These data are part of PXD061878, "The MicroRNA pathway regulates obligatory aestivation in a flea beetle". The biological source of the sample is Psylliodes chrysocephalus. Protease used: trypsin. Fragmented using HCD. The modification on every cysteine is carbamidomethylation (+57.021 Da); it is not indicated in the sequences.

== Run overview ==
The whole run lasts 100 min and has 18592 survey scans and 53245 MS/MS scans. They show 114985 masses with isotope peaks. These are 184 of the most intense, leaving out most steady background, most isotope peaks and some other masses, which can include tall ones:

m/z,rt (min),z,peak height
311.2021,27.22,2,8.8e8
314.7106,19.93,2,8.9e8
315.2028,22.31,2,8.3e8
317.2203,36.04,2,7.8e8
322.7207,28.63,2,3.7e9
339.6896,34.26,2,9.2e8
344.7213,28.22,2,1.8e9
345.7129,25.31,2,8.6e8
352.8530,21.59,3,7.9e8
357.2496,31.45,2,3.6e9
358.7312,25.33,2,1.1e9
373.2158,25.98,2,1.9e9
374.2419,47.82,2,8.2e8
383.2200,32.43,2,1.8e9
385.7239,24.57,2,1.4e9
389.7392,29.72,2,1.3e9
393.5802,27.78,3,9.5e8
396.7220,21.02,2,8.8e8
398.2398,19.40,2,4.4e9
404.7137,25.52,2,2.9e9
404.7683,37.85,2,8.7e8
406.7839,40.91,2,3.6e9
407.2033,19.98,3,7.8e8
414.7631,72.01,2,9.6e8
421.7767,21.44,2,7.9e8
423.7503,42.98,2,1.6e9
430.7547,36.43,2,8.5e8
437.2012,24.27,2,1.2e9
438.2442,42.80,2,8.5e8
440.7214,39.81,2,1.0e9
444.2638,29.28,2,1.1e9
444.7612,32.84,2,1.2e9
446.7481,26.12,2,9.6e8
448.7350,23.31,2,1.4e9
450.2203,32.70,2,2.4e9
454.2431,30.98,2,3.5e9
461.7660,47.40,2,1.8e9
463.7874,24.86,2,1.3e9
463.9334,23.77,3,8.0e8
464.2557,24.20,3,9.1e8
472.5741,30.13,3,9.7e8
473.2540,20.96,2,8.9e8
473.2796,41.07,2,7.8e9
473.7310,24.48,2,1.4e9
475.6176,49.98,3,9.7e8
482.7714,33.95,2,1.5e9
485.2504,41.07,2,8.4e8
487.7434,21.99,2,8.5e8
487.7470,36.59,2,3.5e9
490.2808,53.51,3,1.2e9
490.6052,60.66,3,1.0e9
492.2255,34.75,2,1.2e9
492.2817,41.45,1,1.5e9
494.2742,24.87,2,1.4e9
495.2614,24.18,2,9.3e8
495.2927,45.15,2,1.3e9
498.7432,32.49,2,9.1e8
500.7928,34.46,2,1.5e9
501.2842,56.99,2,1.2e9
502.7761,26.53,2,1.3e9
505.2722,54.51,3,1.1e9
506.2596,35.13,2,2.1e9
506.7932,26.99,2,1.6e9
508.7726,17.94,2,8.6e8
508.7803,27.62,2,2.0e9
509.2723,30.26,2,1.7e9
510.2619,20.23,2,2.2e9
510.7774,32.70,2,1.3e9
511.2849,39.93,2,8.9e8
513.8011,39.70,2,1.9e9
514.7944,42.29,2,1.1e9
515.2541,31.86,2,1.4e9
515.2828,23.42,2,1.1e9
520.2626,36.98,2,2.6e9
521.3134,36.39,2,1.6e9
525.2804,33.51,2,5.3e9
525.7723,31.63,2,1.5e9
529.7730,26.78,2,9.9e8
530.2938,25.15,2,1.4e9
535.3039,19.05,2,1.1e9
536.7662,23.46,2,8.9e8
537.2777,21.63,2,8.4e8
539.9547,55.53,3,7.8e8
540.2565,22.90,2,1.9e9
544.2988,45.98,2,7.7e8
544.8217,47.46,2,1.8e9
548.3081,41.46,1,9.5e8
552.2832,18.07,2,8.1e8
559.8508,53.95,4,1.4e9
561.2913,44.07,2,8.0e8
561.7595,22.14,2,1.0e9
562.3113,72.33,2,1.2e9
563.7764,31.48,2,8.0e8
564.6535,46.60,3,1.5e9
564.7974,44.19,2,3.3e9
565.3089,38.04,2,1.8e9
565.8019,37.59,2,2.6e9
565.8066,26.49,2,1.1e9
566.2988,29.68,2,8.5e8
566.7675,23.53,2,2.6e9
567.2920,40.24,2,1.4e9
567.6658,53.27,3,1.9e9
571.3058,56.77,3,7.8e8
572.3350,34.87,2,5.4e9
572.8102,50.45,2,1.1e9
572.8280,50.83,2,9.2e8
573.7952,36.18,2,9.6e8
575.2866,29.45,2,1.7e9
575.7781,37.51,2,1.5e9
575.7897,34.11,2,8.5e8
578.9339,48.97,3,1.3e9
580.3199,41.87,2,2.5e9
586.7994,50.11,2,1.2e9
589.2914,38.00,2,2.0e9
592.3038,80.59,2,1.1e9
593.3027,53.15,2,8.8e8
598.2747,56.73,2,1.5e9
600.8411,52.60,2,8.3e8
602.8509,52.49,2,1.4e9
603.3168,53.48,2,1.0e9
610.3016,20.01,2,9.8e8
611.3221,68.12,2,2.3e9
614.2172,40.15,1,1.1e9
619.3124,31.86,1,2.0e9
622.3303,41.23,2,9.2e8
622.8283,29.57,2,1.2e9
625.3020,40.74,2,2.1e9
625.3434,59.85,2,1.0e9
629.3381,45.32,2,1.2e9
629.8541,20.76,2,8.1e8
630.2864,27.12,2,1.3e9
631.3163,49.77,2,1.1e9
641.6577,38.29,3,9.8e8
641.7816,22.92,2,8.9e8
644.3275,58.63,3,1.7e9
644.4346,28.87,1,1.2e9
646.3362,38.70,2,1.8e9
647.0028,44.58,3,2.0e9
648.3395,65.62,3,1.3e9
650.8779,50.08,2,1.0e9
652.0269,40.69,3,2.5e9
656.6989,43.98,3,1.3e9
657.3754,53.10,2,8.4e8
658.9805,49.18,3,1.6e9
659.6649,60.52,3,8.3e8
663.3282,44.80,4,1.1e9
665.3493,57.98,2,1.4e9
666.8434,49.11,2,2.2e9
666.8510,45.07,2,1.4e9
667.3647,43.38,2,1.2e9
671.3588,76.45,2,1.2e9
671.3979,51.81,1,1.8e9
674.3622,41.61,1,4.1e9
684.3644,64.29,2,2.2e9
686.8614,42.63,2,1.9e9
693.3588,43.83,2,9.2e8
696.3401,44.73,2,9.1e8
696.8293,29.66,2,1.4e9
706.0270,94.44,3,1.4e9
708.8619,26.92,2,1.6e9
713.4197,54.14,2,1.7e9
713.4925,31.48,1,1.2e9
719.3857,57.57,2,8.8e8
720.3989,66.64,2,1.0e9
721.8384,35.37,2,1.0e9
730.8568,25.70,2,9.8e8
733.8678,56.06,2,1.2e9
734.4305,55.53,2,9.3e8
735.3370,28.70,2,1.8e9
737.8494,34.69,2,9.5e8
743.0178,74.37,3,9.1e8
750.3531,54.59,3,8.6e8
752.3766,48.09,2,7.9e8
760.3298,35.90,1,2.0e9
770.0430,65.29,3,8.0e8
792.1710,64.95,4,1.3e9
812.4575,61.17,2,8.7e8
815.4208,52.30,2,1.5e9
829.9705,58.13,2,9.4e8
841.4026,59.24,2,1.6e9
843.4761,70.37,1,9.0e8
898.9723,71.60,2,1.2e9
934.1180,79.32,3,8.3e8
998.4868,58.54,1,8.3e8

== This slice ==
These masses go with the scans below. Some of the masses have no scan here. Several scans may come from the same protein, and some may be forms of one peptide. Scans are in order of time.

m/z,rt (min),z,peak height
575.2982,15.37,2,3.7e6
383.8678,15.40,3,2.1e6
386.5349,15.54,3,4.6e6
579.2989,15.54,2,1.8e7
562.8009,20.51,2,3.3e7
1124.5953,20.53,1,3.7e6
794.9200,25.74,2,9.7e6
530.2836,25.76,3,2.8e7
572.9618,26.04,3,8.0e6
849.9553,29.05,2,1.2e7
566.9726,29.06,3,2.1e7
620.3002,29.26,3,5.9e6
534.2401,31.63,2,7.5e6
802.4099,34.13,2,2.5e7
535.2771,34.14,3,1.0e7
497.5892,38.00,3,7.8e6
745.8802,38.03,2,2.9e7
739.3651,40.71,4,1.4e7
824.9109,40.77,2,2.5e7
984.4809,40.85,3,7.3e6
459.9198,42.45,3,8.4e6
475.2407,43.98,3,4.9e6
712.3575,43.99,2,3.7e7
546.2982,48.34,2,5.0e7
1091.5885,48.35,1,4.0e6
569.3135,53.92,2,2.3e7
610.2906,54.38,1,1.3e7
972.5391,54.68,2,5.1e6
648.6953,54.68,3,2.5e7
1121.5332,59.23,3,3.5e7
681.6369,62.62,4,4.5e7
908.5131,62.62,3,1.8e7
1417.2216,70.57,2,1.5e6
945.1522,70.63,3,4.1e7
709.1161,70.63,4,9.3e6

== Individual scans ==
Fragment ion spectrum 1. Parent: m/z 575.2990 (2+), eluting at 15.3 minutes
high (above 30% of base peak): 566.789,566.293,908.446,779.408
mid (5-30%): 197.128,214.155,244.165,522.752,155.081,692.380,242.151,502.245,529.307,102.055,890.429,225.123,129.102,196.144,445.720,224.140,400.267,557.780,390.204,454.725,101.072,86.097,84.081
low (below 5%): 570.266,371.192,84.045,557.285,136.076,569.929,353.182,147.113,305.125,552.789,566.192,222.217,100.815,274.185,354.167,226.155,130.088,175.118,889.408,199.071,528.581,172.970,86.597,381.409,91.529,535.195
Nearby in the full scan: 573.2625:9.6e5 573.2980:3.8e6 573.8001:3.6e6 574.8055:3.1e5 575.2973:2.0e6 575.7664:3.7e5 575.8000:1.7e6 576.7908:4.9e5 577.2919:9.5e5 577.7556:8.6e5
Marked peaks: 147.113 y1 +K, 244.165 y2 +P, 400.267 y3 +R, 529.307 y4 +E, 692.380 y5 +Y, 779.408 y6 +S, 390.204 y6^2, 908.446 y7 +E, 454.725 y7^2, 242.151 b2 +QL, 371.192 b3 +E, 502.245 b8^2, 129.102 y1-H2O, 130.088 y1-NH3, 226.155 y2-H2O, 890.429 y7-H2O, 445.720 y7-H2O^2, 224.140 b2-H2O, 225.123 b2-NH3, 353.182 b3-H2O, 354.167 b3-NH3, 889.408 b7-NH3, 101.072 a1, 214.155 a2, 566.293 precursor-H2O^2, 566.789 precursor-NH3^2, 84.045 E-H2O immonium, 84.081 K-NH3 immonium, 86.097 L/I immonium, 102.055 E immonium, 136.076 Y immonium
ID: QLESYERPK (0.99)
Protein: Titin (PSYICH_LOCUS13344, A0A9P0D1M7)

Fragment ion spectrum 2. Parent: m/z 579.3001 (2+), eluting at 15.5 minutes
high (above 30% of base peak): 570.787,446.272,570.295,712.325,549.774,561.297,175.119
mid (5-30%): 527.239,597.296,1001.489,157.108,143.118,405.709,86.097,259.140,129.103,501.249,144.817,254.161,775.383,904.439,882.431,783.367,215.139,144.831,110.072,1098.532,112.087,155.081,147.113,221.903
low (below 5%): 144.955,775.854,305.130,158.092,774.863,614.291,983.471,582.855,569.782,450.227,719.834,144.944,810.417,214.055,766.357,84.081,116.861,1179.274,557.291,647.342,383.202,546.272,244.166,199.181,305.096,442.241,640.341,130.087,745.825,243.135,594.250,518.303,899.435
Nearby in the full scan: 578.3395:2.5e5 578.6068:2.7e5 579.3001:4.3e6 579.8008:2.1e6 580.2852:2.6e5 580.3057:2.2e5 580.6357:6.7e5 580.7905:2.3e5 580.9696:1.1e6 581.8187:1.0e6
Marked peaks: 175.119 y1 +R, 446.272 y4 +AVT, 561.297 y5 +D, 775.383 y7 +VD, 904.439 y8 +E, 1001.489 y9 +P, 501.249 y9^2, 254.161 b2 +RP, 383.202 b3 +E, 597.296 b5 +VD, 712.325 b6 +D, 783.367 b7 +A, 882.431 b8 +V, 983.471 b9 +T, 157.108 y1-H2O, 158.092 y1-NH3, 259.140 y2-NH3, 570.295 precursor-H2O^2, 570.787 precursor-NH3^2, 112.087 R-NH3 immonium
ID: RPEVDDAVTR (0.99)
Protein: Titin (PSYICH_LOCUS13344, A0A9P0D1M7)

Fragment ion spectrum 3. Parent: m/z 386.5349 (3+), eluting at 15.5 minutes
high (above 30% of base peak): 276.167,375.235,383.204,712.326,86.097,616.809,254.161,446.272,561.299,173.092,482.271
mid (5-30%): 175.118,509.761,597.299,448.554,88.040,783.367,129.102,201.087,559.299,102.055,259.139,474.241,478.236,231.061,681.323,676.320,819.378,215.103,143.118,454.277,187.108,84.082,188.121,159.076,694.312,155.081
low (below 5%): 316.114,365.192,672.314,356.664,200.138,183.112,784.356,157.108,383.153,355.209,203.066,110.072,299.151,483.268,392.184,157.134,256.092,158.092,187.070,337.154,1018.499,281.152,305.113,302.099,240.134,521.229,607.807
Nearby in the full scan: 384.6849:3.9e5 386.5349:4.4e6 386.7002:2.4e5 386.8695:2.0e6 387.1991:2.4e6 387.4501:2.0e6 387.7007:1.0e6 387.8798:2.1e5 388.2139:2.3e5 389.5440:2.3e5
Same neutral mass as scan 2, at another charge and at about the same time. Shared peaks include that scan's b2, b3, b5, b6, b7, y1, y4 and y5.
Marked peaks: 175.118 y1 +R, 276.167 y2 +T, 375.235 y3 +V, 188.121 y3^2, 446.272 y4 +A, 561.299 y5 +D, 281.152 y5^2, 676.320 y6 +D, 254.161 b2 +RP, 383.204 b3 +E, 482.271 b4 +V, 597.299 b5 +D, 299.151 b5^2, 712.326 b6 +D, 356.664 b6^2, 783.367 b7 +A, 392.184 b7^2, 157.108 y1-H2O, 158.092 y1-NH3, 259.139 y2-NH3, 365.192 b3-H2O, 694.312 b6-H2O, 355.209 a3, 454.277 a4, 159.076 internal DA-CO, 187.070 internal DA, 187.108 internal VD-CO, 203.066 internal DD-CO, 215.103 internal VD, 231.061 internal DD, 302.099 internal DDA, 88.040 D immonium, 102.055 E immonium
ID: RPEVDDAVTR (0.99)
Protein: Titin (PSYICH_LOCUS13344, A0A9P0D1M7)

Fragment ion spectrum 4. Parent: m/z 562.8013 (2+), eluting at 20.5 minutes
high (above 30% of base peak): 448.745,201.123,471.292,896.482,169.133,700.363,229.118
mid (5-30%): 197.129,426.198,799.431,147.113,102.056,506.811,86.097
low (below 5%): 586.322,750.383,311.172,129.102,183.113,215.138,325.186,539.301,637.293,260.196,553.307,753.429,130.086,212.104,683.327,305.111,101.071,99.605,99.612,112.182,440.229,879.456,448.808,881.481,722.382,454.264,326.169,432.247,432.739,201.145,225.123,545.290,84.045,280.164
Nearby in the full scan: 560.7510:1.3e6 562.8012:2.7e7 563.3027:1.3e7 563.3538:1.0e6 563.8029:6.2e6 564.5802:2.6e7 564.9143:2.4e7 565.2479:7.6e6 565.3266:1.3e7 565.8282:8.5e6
Marked peaks: 147.113 y1 +K, 260.196 y2 +L, 471.292 y4 +PN, 586.322 y5 +D, 700.363 y6 +N, 799.431 y7 +V, 896.482 y8 +P, 448.745 y8^2, 229.118 b2 +VE, 326.169 b3 +P, 129.102 y1-H2O, 130.086 y1-NH3, 454.264 y4-NH3, 879.456 y8-NH3, 440.229 y8-NH3^2, 201.123 a2, 169.133 internal PV-CO, 197.129 internal PV, 212.104 internal PN, 311.172 internal PVN, 325.186 internal PNL, 426.198 internal PVND, 637.293 internal PVNDPN, 84.045 E-H2O immonium, 86.097 L/I immonium, 102.056 E immonium
ID: VEPVNDPNLK (0.99)
Protein: Titin (PSYICH_LOCUS13344, A0A9P0D1M7)

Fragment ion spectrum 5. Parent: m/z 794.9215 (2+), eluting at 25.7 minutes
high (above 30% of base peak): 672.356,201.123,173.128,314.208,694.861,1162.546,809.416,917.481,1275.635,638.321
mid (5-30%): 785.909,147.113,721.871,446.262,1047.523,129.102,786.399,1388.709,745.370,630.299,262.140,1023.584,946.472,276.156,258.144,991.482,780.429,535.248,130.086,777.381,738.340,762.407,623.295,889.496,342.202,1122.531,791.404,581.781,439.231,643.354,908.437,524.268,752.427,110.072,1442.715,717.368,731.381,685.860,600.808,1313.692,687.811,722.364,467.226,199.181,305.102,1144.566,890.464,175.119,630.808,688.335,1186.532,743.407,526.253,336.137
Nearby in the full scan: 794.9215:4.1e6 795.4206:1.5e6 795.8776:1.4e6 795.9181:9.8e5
Marked peaks: 147.113 y1 +K, 276.156 y2 +E, 446.262 y4 +GL, 672.356 y6 +PE, 809.416 y7 +H, 946.472 y8 +H, 1047.523 y9 +T, 524.268 y9^2, 1162.546 y10 +D, 581.781 y10^2, 1275.635 y11 +L, 638.321 y11^2, 1388.709 y12 +L, 694.861 y12^2, 201.123 b2 +SI, 314.208 b3 +L, 643.354 b6 +LDT, 780.429 b7 +H, 917.481 b8 +H, 600.808 b11^2 +PEG, 1313.692 b12 +L, 1442.715 b13 +E, 721.871 b13^2, 129.102 y1-H2O, 130.086 y1-NH3, 258.144 y2-H2O, 791.404 y7-H2O, 685.860 y12-H2O^2, 762.407 b7-H2O, 173.128 a2, 752.427 a7, 889.496 a8, 785.909 precursor-H2O^2, 786.399 precursor-NH3^2, 342.202 internal LLD, 467.226 internal LDTH, 526.253 internal PEGLE, 110.072 H immonium
ID: SILLDTHHPEGLEK (0.99)
Protein: Titin (PSYICH_LOCUS13344, A0A9P0D1M7)

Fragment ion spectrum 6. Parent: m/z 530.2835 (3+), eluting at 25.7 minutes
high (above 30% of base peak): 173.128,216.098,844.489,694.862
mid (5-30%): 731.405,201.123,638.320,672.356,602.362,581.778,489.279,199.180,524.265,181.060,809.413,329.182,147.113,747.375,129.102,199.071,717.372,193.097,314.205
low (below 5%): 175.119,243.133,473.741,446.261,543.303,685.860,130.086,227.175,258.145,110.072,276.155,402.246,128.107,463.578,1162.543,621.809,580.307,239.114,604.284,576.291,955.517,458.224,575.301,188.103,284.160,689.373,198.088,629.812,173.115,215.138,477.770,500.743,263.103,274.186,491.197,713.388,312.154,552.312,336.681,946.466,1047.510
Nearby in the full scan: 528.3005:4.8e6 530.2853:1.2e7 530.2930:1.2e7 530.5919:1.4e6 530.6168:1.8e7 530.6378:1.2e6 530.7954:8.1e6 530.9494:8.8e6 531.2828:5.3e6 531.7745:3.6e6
The same neutral mass as scan 5, at another charge and at about the same time. The peaks in common include scan 5's y6, y7, y8, y9^2, y10, y10^2, y11^2 and y12^2.
Marked peaks: 147.113 y1 +K, 276.155 y2 +E, 446.261 y4 +GL, 575.301 y5 +E, 672.356 y6 +P, 336.681 y6^2, 809.413 y7 +H, 946.466 y8 +H, 473.741 y8^2, 524.265 y9^2 +T, 1162.543 y10 +D, 581.778 y10^2, 638.320 y11^2 +L, 694.862 y12^2 +L, 463.578 y12^3, 201.123 b2 +SI, 314.205 b3 +L, 129.102 y1-H2O, 130.086 y1-NH3, 258.145 y2-H2O, 629.812 y11-NH3^2, 685.860 y12-H2O^2, 173.128 a2, 199.180 internal IL-CO, 215.138 internal LE-CO, 227.175 internal IL, 239.114 internal TH, 243.133 internal LE, 491.197 internal DTHH, 110.072 H immonium
ID: SILLDTHHPEGLEK (0.99)
Protein: Titin (PSYICH_LOCUS13344, A0A9P0D1M7)

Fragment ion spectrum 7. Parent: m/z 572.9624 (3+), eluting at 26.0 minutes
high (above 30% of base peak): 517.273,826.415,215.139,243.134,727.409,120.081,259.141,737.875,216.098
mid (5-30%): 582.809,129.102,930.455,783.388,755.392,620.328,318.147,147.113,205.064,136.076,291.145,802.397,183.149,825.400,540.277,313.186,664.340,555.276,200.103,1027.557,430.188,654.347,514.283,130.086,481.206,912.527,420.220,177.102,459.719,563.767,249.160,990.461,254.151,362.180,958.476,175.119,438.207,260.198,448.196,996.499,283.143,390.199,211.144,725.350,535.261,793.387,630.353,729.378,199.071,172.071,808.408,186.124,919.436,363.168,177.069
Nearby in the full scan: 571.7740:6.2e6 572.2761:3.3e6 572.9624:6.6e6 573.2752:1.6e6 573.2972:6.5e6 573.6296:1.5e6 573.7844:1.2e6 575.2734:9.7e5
Marked peaks: 175.119 y1 +R, 420.220 y4 +ASS, 517.273 y5 +P, 259.141 y5^2, 630.353 y6 +L, 727.409 y7 +P, 912.527 y9 +GK, 1027.557 y10 +N[Deamidated], 514.283 y10^2, 582.809 y11^2 +H, 664.340 y12^2 +Y, 737.875 y13^2 +F, 802.397 y14^2 +E, 243.134 b2 +IE, 390.199 b3 +F, 990.461 b8, 793.387 y14-H2O^2, 215.139 a2, 183.149 internal PL-CO, 186.124 internal GK, 211.144 internal PL, 438.207 internal HN[Deamidated]GK, 448.196 internal FYH, 120.081 F immonium, 136.076 Y immonium
ID: IEFYHN[Deamidated]GKPLPASSR (0.99)
Protein: Titin (PSYICH_LOCUS13344, A0A9P0D1M7)

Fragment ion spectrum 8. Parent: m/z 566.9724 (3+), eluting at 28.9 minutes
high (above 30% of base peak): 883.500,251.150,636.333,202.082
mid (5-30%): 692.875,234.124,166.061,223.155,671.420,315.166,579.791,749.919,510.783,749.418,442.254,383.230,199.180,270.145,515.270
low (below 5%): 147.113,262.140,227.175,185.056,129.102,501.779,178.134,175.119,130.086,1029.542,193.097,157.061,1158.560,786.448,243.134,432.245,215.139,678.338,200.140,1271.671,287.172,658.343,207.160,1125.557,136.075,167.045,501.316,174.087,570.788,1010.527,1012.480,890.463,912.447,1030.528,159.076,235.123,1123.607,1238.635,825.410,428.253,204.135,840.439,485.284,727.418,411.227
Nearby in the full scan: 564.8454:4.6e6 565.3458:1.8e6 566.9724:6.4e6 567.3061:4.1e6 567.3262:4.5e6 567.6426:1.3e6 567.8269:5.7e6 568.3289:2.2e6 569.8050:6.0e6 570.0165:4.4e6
Marked peaks: 147.113 y1 +K, 262.140 y2 +D, 432.245 y4 +GL, 658.343 y6 +PE, 1029.542 y9 +SQR, 515.270 y9^2, 579.791 y10^2 +E, 1271.671 y11 +L, 636.333 y11^2, 692.875 y12^2 +I, 749.418 y13^2 +I, 202.082 b2 +SN, 315.166 b3 +I, 428.253 b4 +I, 129.102 y1-H2O, 130.086 y1-NH3, 570.788 y10-H2O^2, 185.056 b2-NH3, 411.227 b4-NH3, 174.087 a2, 287.172 a3, 749.919 y13^2 13C
ID: SNIILESQRPEGLDK (0.99)
Protein: Titin (PSYICH_LOCUS13344, A0A9P0D1M7)

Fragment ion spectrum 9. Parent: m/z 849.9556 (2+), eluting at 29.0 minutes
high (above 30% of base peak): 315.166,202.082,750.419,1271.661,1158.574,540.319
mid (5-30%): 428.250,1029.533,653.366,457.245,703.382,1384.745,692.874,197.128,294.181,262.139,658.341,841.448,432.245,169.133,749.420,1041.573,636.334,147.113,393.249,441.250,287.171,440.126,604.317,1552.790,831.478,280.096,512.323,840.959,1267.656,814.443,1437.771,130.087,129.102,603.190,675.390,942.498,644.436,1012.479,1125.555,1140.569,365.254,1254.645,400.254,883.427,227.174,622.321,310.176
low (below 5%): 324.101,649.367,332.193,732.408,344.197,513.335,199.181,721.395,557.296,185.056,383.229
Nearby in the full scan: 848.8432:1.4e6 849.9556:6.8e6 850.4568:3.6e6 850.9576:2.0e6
The same neutral mass as scan 8, in a different charge state and at about the same time. The peaks in common include that scan's y2, y4, y6, y9, y11, y11^2, y12^2 and y13^2.
Marked peaks: 147.113 y1 +K, 262.139 y2 +D, 432.245 y4 +GL, 658.341 y6 +PE, 814.443 y7 +R, 942.498 y8 +Q, 1029.533 y9 +S, 1158.574 y10 +E, 1271.661 y11 +L, 636.334 y11^2, 1384.745 y12 +I, 692.874 y12^2, 749.420 y13^2 +I, 202.082 b2 +SN, 315.166 b3 +I, 428.250 b4 +I, 1041.573 b9, 1267.656 b11 +PE, 1437.771 b13 +GL, 1552.790 b14 +D, 129.102 y1-H2O, 130.087 y1-NH3, 1140.569 y10-H2O, 185.056 b2-NH3, 287.171 a3, 400.254 a4, 841.448 precursor-NH3^2, 199.181 internal II-CO, 227.174 internal II
ID: SNIILESQRPEGLDK (0.99)
Protein: Titin (PSYICH_LOCUS13344, A0A9P0D1M7)

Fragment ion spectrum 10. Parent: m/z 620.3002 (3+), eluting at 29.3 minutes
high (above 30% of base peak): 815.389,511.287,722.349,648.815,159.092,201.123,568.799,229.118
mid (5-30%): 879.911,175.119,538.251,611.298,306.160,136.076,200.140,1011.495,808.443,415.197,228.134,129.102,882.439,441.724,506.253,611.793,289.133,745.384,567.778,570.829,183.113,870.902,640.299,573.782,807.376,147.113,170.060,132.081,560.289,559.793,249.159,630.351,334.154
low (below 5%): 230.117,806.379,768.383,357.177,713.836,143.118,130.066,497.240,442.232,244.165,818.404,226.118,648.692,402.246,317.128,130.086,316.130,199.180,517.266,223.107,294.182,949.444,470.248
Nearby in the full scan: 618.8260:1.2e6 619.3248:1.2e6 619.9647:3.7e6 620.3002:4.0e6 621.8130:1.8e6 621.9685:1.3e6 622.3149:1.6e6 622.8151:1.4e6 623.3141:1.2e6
Marked peaks: -
ID: no peptide assigned

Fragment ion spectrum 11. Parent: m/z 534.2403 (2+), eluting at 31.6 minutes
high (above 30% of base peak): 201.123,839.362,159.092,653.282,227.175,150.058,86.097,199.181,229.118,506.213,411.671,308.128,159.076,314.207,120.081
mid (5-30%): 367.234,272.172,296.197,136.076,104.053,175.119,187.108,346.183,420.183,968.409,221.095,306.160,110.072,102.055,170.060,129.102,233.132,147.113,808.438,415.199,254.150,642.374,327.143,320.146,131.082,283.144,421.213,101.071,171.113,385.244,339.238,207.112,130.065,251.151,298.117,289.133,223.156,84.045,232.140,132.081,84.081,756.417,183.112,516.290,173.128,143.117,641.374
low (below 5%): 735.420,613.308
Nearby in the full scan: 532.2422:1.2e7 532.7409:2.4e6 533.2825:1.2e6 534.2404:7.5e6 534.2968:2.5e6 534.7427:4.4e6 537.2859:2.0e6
Marked peaks: 175.119 y1 +R, 232.140 y2 +G, 346.183 y3 +N, 506.213 y4 +C, 653.282 y5 +F, 327.143 y5^2, 839.362 y6 +W, 420.183 y6^2, 968.409 y7 +E, 229.118 b2 +VE, 415.199 b3 +W, 411.671 y6-NH3^2, 201.123 a2, 84.045 E-H2O immonium, 102.055 E immonium, 120.081 F immonium, 159.092 W immonium
ID: VEWFCNGR (0.99)
Protein: Titin (PSYICH_LOCUS13344, A0A9P0D1M7)

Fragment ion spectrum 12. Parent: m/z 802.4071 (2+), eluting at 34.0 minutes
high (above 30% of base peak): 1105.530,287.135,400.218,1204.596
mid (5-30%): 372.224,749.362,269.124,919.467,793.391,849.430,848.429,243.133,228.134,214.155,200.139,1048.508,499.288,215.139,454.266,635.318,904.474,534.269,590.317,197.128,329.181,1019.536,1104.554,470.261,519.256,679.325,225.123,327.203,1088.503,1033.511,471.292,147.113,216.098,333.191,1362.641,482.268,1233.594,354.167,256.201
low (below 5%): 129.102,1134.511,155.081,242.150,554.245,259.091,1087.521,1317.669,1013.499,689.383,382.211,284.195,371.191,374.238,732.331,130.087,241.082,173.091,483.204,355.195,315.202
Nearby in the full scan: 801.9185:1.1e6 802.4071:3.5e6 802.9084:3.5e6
Marked peaks: 147.113 y1 +K, 374.238 y3 +NI, 534.269 y4 +C, 635.318 y5 +T, 749.362 y6 +N, 848.429 y7 +V, 919.467 y8 +A, 1048.508 y9 +E, 1105.530 y10 +G, 1204.596 y11 +V, 1317.669 y12 +L, 173.091 b2 +AT, 287.135 b3 +N, 400.218 b4 +L, 499.288 b5 +V, 129.102 y1-H2O, 130.087 y1-NH3, 732.331 y6-NH3, 1087.521 y10-H2O, 1088.503 y10-NH3, 155.081 b2-H2O, 269.124 b3-H2O, 382.211 b4-H2O, 372.224 a4, 471.292 a5, 200.139 internal NL-CO, 216.098 internal TN, 228.134 internal NL, 327.203 internal NLV, 329.181 internal TNL, 849.430 y7 13C
ID: ATNLVGEAVNTCNIK (0.99)
Protein: Titin (PSYICH_LOCUS13344, A0A9P0D1M7)

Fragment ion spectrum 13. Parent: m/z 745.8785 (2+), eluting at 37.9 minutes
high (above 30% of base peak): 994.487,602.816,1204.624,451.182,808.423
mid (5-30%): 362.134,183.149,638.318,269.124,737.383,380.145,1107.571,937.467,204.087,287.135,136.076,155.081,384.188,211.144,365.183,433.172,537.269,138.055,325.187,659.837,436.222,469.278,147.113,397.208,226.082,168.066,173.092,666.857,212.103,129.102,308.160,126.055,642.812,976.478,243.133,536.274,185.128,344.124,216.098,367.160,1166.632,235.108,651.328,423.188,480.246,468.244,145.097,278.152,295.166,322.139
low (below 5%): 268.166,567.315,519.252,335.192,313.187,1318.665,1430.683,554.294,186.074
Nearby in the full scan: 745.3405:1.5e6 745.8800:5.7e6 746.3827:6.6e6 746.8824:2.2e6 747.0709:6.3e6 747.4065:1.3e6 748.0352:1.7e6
Marked peaks: 147.113 y1 +K, 278.152 y2 +M, 365.183 y3 +S, 436.222 y4 +A, 537.269 y5 +T, 638.318 y6 +T, 737.383 y7 +V, 808.423 y8 +A, 937.467 y9 +E, 994.487 y10 +G, 1107.571 y11 +L, 1204.624 y12 +P, 602.816 y12^2, 1318.665 y13 +N, 659.837 y13^2, 173.092 b2 +AT, 287.135 b3 +N, 384.188 b4 +P, 554.294 b6 +LG, 129.102 y1-H2O, 976.478 y10-H2O, 651.328 y13-NH3^2, 155.081 b2-H2O, 269.124 b3-H2O, 367.160 b4-NH3, 480.246 b5-NH3, 145.097 a2, 183.149 internal PL-CO, 211.144 internal PL, 212.103 internal NP, 216.098 internal TN, 268.166 internal PLG, 325.187 internal NPL, 397.208 internal PLGE, 468.244 internal PLGEA, 567.315 internal PLGEAV
ID: ATNPLGEAVTTASMK (0.99)
Protein: Titin (PSYICH_LOCUS13344, A0A9P0D1M7)

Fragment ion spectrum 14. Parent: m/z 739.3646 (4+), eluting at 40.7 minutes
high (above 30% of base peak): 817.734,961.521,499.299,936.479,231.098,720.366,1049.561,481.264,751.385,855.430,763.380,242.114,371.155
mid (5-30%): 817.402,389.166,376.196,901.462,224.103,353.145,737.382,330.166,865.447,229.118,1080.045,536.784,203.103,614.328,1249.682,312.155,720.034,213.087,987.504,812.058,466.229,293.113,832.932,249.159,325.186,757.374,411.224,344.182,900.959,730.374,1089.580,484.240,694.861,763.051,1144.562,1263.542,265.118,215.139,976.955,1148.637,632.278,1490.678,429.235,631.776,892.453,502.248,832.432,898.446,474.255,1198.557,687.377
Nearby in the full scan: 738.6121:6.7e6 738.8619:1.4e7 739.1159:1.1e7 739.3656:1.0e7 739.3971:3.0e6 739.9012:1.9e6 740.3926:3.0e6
Marked peaks: 499.299 y4, 614.328 y5 +D, 751.385 y6 +H, 376.196 y6^2, 961.521 y8 +PI, 481.264 y8^2, 1089.580 y9 +Q, 832.432 y14^2, 900.959 y15^2 +H, 936.479 y16^2 +A, 720.034 y19^3 +GQT, 763.051 y20^3 +E, 817.402 y21^3 +Y, 389.166 b4, 502.248 b5 +I, 536.784 y9-NH3^2, 892.453 y15-NH3^2, 242.114 b3-H2O, 371.155 b4-H2O, 484.240 b5-H2O, 474.255 a5, 203.103 internal TT, 213.087 internal DP, 231.098 internal TE, 265.118 internal YE-CO, 293.113 internal YE, 325.186 internal VQP, 344.182 internal TEI, 720.366 y19^3 13C, 763.380 y20^3 13C, 817.734 y21^3 13C, 832.932 y14^2 13C, 901.462 y15^2 13C
ID: GTTEIYEGQTAHFEAQVQPIHDPNLR via the M+3 peak (0.75); alternatively GTTEIYEGQ[Deamidated]TAHFEAQVQPIHDPNLR via the M+2 peak (0.05); alternatively GTTEIYEGQTAHFEAQ[Deamidated]VQPIHDPNLR via the M+2 peak (0.05)
Either deamidation, or the instrument picked a heavier isotope.
Protein: Titin (PSYICH_LOCUS13344, A0A9P0D1M7)

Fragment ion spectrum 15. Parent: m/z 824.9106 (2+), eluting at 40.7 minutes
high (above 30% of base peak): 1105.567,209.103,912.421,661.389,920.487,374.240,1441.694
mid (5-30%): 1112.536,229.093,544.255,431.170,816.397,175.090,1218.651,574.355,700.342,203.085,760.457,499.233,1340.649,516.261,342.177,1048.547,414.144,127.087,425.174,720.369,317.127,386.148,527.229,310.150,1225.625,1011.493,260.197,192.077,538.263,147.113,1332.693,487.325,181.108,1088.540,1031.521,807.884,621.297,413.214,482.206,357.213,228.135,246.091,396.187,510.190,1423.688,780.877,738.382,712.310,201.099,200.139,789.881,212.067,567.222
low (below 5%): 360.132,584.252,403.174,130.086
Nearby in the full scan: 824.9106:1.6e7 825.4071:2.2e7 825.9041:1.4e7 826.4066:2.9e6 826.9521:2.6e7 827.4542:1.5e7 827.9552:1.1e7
Marked peaks: 147.113 y1 +K, 260.197 y2 +L, 374.240 y3 +N, 487.325 y4 +I, 574.355 y5 +S, 661.389 y6 +S, 760.457 y7 +V, 920.487 y8 +C, 1048.547 y9 +Q, 1105.567 y10 +G, 1218.651 y11 +L, 1332.693 y12 +N, 203.085 b2 +AM, 317.127 b3 +N, 431.170 b4 +N, 544.255 b5 +L, 130.086 y1-NH3, 357.213 y3-NH3, 1031.521 y9-NH3, 516.261 y9-NH3^2, 1088.540 y10-NH3, 780.877 y14-NH3^2, 414.144 b4-NH3, 527.229 b5-NH3, 584.252 b6-NH3, 712.310 b7-NH3, 175.090 a2, 403.174 a4, 816.397 precursor-NH3^2, 200.139 internal NL-CO, 201.099 internal NN-CO, 228.135 internal NL, 229.093 internal NN, 246.091 internal MN, 342.177 internal NNL, 360.132 internal MNN, 413.214 internal NLGQ
ID: AMNNLGQCVSSINLK (0.99)
Protein: Titin (PSYICH_LOCUS13344, A0A9P0D1M7)

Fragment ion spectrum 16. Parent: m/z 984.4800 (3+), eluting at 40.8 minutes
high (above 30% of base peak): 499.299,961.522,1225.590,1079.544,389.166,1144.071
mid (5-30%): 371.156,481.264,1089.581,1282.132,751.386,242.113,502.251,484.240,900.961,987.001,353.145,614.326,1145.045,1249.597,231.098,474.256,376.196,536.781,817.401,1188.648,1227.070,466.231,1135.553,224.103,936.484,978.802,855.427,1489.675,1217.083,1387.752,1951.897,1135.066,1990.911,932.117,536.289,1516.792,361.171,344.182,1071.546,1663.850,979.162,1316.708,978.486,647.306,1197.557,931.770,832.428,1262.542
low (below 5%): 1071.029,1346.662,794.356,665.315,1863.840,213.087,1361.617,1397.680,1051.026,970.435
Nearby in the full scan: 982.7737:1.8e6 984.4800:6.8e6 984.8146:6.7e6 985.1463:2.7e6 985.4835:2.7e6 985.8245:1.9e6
Marked peaks: 499.299 y4, 614.326 y5 +D, 751.386 y6 +H, 376.196 y6^2, 961.522 y8 +PI, 481.264 y8^2, 1089.581 y9 +Q, 1188.648 y10 +V, 1316.708 y11 +Q, 1387.752 y12 +A, 1516.792 y13 +E, 1663.850 y14 +F, 832.428 y14^2, 900.961 y15^2 +H, 936.484 y16^2 +A, 987.001 y17^2 +T, 1051.026 y18^2 +Q, 1079.544 y19^2 +G, 1144.071 y20^2 +E, 1225.590 y21^2 +Y, 1282.132 y22^2 +I, 1346.662 y23^2 +E, 389.166 b4, 502.251 b5 +I, 665.315 b6 +Y, 794.356 b7 +E, 1990.911 b18, 1227.070 b22^2, 536.289 y9-H2O^2, 536.781 y9-NH3^2, 1071.029 y19-NH3^2, 1135.066 y20-H2O^2, 1135.553 y20-NH3^2, 1217.083 y21-NH3^2, 242.113 b3-H2O, 371.156 b4-H2O, 484.240 b5-H2O, 647.306 b6-H2O, 361.171 a4, 474.256 a5, 978.486 precursor-H2O^3, 978.802 precursor-NH3^3, 213.087 internal DP, 231.098 internal TE, 344.182 internal TEI
ID: GTTEIYEGQTAHFEAQVQPIHDPNLR (0.99)
Protein: Titin (PSYICH_LOCUS13344, A0A9P0D1M7)

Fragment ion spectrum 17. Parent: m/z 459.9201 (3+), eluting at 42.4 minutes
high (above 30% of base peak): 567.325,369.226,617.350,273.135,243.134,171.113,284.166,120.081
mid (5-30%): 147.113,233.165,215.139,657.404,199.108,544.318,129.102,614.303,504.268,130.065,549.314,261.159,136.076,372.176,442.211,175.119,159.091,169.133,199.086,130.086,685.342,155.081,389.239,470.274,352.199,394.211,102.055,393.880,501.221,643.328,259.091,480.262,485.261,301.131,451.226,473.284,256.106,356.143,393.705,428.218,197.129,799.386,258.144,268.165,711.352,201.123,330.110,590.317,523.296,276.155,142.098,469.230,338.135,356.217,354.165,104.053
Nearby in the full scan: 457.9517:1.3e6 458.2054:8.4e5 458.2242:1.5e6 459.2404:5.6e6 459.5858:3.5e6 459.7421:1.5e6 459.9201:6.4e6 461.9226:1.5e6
Marked peaks: 175.119 y1 +R, 369.226 y3 +PP, 470.274 y4 +T, 567.325 y5 +P, 284.166 y5^2, 243.134 b2 +LE, 356.217 b3 +I, 485.261 b4 +E, 614.303 b5 +E, 711.352 b6 +P, 352.199 y3-NH3, 549.314 y5-H2O, 215.139 a2, 338.135 internal EEP-H2O, 354.165 internal EIE-H2O, 356.143 internal EEP, 372.176 internal EIE, 469.230 internal IEEP, 501.221 internal EIEE, 102.055 E immonium
ID: LEIEEPVPTPPR via the M+1 peak (0.99)
Protein: Titin (PSYICH_LOCUS13344, A0A9P0D1M7)

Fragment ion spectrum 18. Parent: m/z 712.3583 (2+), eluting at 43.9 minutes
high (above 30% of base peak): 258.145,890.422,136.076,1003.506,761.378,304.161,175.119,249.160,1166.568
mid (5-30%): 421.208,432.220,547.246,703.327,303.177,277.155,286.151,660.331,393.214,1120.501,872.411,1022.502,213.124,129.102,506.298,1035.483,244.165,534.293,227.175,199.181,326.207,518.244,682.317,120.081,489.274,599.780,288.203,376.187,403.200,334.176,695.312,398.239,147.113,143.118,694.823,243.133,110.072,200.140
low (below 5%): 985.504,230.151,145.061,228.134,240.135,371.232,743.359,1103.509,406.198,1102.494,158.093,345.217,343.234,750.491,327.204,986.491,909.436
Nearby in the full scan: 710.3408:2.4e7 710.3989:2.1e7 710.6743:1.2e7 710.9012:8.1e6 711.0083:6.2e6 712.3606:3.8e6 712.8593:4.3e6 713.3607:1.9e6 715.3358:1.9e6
Marked peaks: 175.119 y1 +R, 303.177 y2 +Q, 432.220 y3 +E, 547.246 y4 +D, 660.331 y5 +L, 761.378 y6 +T, 890.422 y7 +E, 1003.506 y8 +L, 1166.568 y9 +Y, 145.061 b2 +SG, 258.145 b3 +L, 421.208 b4 +Y, 534.293 b5 +L, 158.093 y1-NH3, 286.151 y2-NH3, 872.411 y7-H2O, 240.135 b3-H2O, 403.200 b4-H2O, 230.151 a3, 393.214 a4, 506.298 a5, 243.133 internal LE, 249.160 internal LY-CO, 277.155 internal LY, 334.176 internal GLY, 406.198 internal YLE, 136.076 Y immonium
ID: SGLYLETLDEQR (0.99)
Protein: Titin (PSYICH_LOCUS13344, A0A9P0D1M7)

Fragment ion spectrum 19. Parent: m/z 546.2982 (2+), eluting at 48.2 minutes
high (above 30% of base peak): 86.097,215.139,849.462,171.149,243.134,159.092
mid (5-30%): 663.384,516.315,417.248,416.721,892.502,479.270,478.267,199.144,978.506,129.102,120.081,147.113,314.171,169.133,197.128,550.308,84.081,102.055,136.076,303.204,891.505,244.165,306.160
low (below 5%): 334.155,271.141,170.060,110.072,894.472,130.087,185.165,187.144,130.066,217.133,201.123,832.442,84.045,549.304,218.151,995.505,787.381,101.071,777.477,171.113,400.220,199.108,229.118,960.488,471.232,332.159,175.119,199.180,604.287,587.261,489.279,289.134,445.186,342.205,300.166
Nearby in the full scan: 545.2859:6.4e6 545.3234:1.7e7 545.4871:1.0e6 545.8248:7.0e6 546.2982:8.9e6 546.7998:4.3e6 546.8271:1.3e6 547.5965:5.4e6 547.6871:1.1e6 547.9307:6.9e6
Marked peaks: 147.113 y1 +K, 303.204 y3 +GV, 417.248 y4 +N, 516.315 y5 +V, 663.384 y6 +F, 849.462 y7 +W, 978.506 y8 +E, 243.134 b2 +IE, 129.102 y1-H2O, 130.087 y1-NH3, 400.220 y4-NH3, 832.442 y7-NH3, 416.721 y7-NH3^2, 960.488 y8-H2O, 215.139 a2, 271.141 internal VNG, 306.160 internal WF-CO, 334.155 internal WF, 84.045 E-H2O immonium, 84.081 K-NH3 immonium, 86.097 L/I immonium, 102.055 E immonium, 120.081 F immonium, 159.092 W immonium
ID: IEWFVNGVK (0.99)
Protein: Titin (PSYICH_LOCUS13344, A0A9P0D1M7)

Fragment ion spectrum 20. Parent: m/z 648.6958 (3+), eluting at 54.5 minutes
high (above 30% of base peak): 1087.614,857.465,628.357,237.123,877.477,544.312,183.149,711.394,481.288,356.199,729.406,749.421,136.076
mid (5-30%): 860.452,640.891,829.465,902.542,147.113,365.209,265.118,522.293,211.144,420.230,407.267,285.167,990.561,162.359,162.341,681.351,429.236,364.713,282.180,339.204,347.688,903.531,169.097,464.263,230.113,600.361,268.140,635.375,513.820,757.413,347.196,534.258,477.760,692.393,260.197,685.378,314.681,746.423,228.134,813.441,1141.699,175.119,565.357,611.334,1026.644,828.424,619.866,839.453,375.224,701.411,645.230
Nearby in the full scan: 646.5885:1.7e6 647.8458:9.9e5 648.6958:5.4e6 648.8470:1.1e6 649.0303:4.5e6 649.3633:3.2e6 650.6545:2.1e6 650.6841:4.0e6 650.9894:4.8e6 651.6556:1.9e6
Marked peaks: 147.113 y1 +K, 260.197 y2 +I, 407.267 y3 +F, 522.293 y4 +D, 635.375 y5 +I, 749.421 y6 +N, 877.477 y7 +Q, 990.561 y8 +L, 1087.614 y9 +P, 544.312 y9^2, 285.167 b2 +QR, 481.288 b4 +PV, 628.357 b5 +F, 314.681 b5^2, 729.406 b6 +T, 365.209 b6^2, 857.465 b7 +Q, 429.236 b7^2, 477.760 b8^2 +P, 860.452 y7-NH3, 268.140 b2-NH3, 464.263 b4-NH3, 611.334 b5-NH3, 711.394 b6-H2O, 356.199 b6-H2O^2, 839.453 b7-H2O, 420.230 b7-H2O^2, 600.361 a5, 701.411 a6, 829.465 a7, 183.149 internal PL-CO, 211.144 internal PL, 228.134 internal NI, 230.113 internal TQ, 339.204 internal QPL
ID: QRPVFTQPLQNIDFIK (0.99)
Protein: Titin (PSYICH_LOCUS13344, A0A9P0D1M7)

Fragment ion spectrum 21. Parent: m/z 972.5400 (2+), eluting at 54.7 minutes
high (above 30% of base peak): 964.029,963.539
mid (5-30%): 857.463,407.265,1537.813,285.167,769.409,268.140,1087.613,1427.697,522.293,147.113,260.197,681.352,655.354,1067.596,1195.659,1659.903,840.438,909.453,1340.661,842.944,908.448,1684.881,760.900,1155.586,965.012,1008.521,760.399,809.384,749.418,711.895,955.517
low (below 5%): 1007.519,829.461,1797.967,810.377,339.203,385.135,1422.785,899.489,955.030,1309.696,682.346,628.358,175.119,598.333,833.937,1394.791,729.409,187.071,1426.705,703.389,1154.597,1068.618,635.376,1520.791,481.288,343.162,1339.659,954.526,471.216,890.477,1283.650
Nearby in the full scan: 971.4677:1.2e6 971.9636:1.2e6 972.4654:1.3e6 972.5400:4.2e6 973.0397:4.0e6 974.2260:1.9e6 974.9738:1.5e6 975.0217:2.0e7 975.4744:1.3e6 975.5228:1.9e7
The same neutral mass as scan 20, at another charge and at about the same time. Recurring here: that scan's b7, y1, y2, y3, y4, y5, y6 and y9.
Marked peaks: 147.113 y1 +K, 260.197 y2 +I, 407.265 y3 +F, 522.293 y4 +D, 635.376 y5 +I, 749.418 y6 +N, 1087.613 y9 +PLQ, 1659.903 y14, 285.167 b2 +QR, 481.288 b4 +PV, 628.358 b5 +F, 729.409 b6 +T, 857.463 b7 +Q, 1067.596 b9 +PL, 1195.659 b10 +Q, 598.333 b10^2, 1309.696 b11 +N, 655.354 b11^2, 1422.785 b12 +I, 711.895 b12^2, 1537.813 b13 +D, 769.409 b13^2, 1684.881 b14 +F, 842.944 b14^2, 1797.967 b15 +I, 899.489 b15^2, 268.140 b2-NH3, 840.438 b7-NH3, 703.389 b12-NH3^2, 1520.791 b13-NH3, 760.399 b13-H2O^2, 760.900 b13-NH3^2, 833.937 b14-H2O^2, 890.477 b15-H2O^2, 1394.791 a12, 963.539 precursor-H2O^2, 964.029 precursor-NH3^2, 339.203 internal QPL, 343.162 internal NID, 681.352 internal PLQNID
ID: QRPVFTQPLQNIDFIK (0.99)
Protein: Titin (PSYICH_LOCUS13344, A0A9P0D1M7)

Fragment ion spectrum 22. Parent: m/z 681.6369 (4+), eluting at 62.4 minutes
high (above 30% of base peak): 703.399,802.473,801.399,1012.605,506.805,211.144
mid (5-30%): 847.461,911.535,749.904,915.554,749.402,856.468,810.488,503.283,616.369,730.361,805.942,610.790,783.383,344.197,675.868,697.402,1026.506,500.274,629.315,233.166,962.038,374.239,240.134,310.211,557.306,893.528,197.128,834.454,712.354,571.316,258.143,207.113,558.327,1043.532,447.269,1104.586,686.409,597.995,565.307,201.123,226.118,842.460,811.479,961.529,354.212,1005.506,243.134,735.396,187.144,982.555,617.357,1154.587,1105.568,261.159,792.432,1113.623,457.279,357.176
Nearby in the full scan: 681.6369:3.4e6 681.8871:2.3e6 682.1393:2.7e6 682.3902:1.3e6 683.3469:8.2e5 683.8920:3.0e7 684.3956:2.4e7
Marked peaks: 374.239 y3 +NLK, 503.283 y4 +E, 616.369 y5 +L, 703.399 y6 +S, 802.473 y7 +V, 915.554 y8 +L, 1012.605 y9 +P, 506.805 y9^2, 617.357 y22^4, 258.143 b2 +KE, 500.274 b4 +EI, 629.315 b5 +E, 730.361 b6 +T, 801.399 b7 +A, 1026.506 b9 +PQ, 675.868 b12^2 +KPV, 749.402 b13^2 +F, 805.942 b14^2 +L, 856.468 b15^2 +T, 571.316 b15^3, 961.529 b17^2 +PL, 240.134 b2-H2O, 712.354 b6-H2O, 357.176 b6-NH3^2, 783.383 b7-H2O, 847.461 b15-H2O^2, 197.128 internal PV, 201.123 internal SL, 211.144 internal PL, 226.118 internal PQ, 233.166 internal FL-CO, 243.134 internal EI, 261.159 internal FL, 310.211 internal PLV, 344.197 internal PVF, 354.212 internal PQK, 457.279 internal PVFL, 558.327 internal PVFLT, 697.402 internal PQKPVF, 749.904 b13^2 13C, 962.038 b17^2 13C
ID: KEEIETAPQKPVFLTPLVSLENLK (0.99)
Protein: Titin (PSYICH_LOCUS13344, A0A9P0D1M7)

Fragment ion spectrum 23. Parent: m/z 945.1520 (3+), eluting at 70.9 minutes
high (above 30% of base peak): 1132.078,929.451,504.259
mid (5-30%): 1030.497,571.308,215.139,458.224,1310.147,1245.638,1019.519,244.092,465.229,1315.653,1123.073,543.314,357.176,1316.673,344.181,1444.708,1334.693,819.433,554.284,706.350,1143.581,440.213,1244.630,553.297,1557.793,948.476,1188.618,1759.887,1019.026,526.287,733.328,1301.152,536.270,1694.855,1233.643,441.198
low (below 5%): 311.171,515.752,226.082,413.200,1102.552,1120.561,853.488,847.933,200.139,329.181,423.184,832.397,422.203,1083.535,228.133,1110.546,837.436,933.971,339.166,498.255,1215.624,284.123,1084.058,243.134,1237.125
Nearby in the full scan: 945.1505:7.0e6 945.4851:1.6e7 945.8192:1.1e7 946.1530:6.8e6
Marked peaks: 504.259 y4, 733.328 y6 +ND, 832.397 y7 +V, 929.451 y8 +P, 465.229 y8^2, 1030.497 y9 +T, 515.752 y9^2, 1143.581 y10 +L, 1244.630 y11 +T, 1444.708 y13 +EA, 1557.793 y14 +L, 1694.855 y15 +H, 847.933 y15^2, 933.971 y17^2 +TA, 1019.026 y19^2 +GL, 1132.078 y21^2 +PE, 1188.618 y22^2 +L, 1245.638 y23^2 +N, 1310.147 y24^2 +E, 215.139 b2 +TI, 344.181 b3 +E, 458.224 b4 +N, 571.308 b5 +L, 1123.073 y21-H2O^2, 1237.125 y23-NH3^2, 1301.152 y24-H2O^2, 440.213 b4-H2O, 441.198 b4-NH3, 553.297 b5-H2O, 554.284 b5-NH3, 543.314 a5, 200.139 internal NL-CO, 226.082 internal EN-H2O, 228.133 internal NL, 243.134 internal IE, 244.092 internal EN, 284.123 internal PEG, 311.171 internal PVN, 339.166 internal IEN-H2O, 357.176 internal IEN, 498.255 internal PEGLT, 1019.519 y19^2 13C
ID: TIENLPEGLTAHLEATLTPVNDPTMR (0.99)
Protein: Titin (PSYICH_LOCUS13344, A0A9P0D1M7)

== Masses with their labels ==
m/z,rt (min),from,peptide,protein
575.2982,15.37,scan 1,QLESYERPK,Titin (A0A9P0D1M7)
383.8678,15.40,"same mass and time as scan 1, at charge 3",QLESYERPK,Titin (A0A9P0D1M7)
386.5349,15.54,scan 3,RPEVDDAVTR,Titin (A0A9P0D1M7)
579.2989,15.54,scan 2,RPEVDDAVTR,Titin (A0A9P0D1M7)
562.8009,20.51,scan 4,VEPVNDPNLK,Titin (A0A9P0D1M7)
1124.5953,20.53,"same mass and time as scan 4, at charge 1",VEPVNDPNLK,Titin (A0A9P0D1M7)
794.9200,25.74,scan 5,SILLDTHHPEGLEK,Titin (A0A9P0D1M7)
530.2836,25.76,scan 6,SILLDTHHPEGLEK,Titin (A0A9P0D1M7)
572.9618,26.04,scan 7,IEFYHN[Deamidated]GKPLPASSR,Titin (A0A9P0D1M7)
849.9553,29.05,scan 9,SNIILESQRPEGLDK,Titin (A0A9P0D1M7)
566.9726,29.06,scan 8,SNIILESQRPEGLDK,Titin (A0A9P0D1M7)
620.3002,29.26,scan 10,unknown,-
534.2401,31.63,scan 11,VEWFCNGR,Titin (A0A9P0D1M7)
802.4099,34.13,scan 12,ATNLVGEAVNTCNIK,Titin (A0A9P0D1M7)
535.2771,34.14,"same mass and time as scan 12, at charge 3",ATNLVGEAVNTCNIK,Titin (A0A9P0D1M7)
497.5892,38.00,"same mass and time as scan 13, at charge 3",ATNPLGEAVTTASMK,Titin (A0A9P0D1M7)
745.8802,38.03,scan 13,ATNPLGEAVTTASMK,Titin (A0A9P0D1M7)
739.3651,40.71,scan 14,GTTEIYEGQTAHFEAQVQPIHDPNLR via the M+3 peak (uncertain),Titin (A0A9P0D1M7)
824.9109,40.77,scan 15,AMNNLGQCVSSINLK,Titin (A0A9P0D1M7)
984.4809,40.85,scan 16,GTTEIYEGQTAHFEAQVQPIHDPNLR,Titin (A0A9P0D1M7)
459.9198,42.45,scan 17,LEIEEPVPTPPR via the M+1 peak,Titin (A0A9P0D1M7)
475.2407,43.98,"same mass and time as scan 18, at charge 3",SGLYLETLDEQR,Titin (A0A9P0D1M7)
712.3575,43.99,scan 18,SGLYLETLDEQR,Titin (A0A9P0D1M7)
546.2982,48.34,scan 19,IEWFVNGVK,Titin (A0A9P0D1M7)
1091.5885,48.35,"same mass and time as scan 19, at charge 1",IEWFVNGVK,Titin (A0A9P0D1M7)
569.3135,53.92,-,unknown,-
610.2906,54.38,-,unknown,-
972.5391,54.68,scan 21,QRPVFTQPLQNIDFIK,Titin (A0A9P0D1M7)
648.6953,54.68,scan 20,QRPVFTQPLQNIDFIK,Titin (A0A9P0D1M7)
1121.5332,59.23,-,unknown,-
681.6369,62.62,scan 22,KEEIETAPQKPVFLTPLVSLENLK,Titin (A0A9P0D1M7)
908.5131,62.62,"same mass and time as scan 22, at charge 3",KEEIETAPQKPVFLTPLVSLENLK,Titin (A0A9P0D1M7)
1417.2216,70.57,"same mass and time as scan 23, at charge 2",TIENLPEGLTAHLEATLTPVNDPTMR,Titin (A0A9P0D1M7)
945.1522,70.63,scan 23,TIENLPEGLTAHLEATLTPVNDPTMR,Titin (A0A9P0D1M7)
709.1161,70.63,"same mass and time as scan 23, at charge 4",TIENLPEGLTAHLEATLTPVNDPTMR,Titin (A0A9P0D1M7)

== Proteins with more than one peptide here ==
- Scans 1, 2, 3, 4, 5, 6, 7, 8, 9, 11, 12, 13, 14, 15, 16, 17, 18, 19, 20, 21, 22 and 23: 17 peptides of Titin (PSYICH_LOCUS13344, A0A9P0D1M7). These scans cover residues 1946-1979, 2034-2045, 2051-2083, 2094-2112, 2147-2161, 2167-2180, 2193-2204, 2211-2251, 2280-2294, 2299-2313, 2325-2350 and 2414-2428 of its 4818 residues.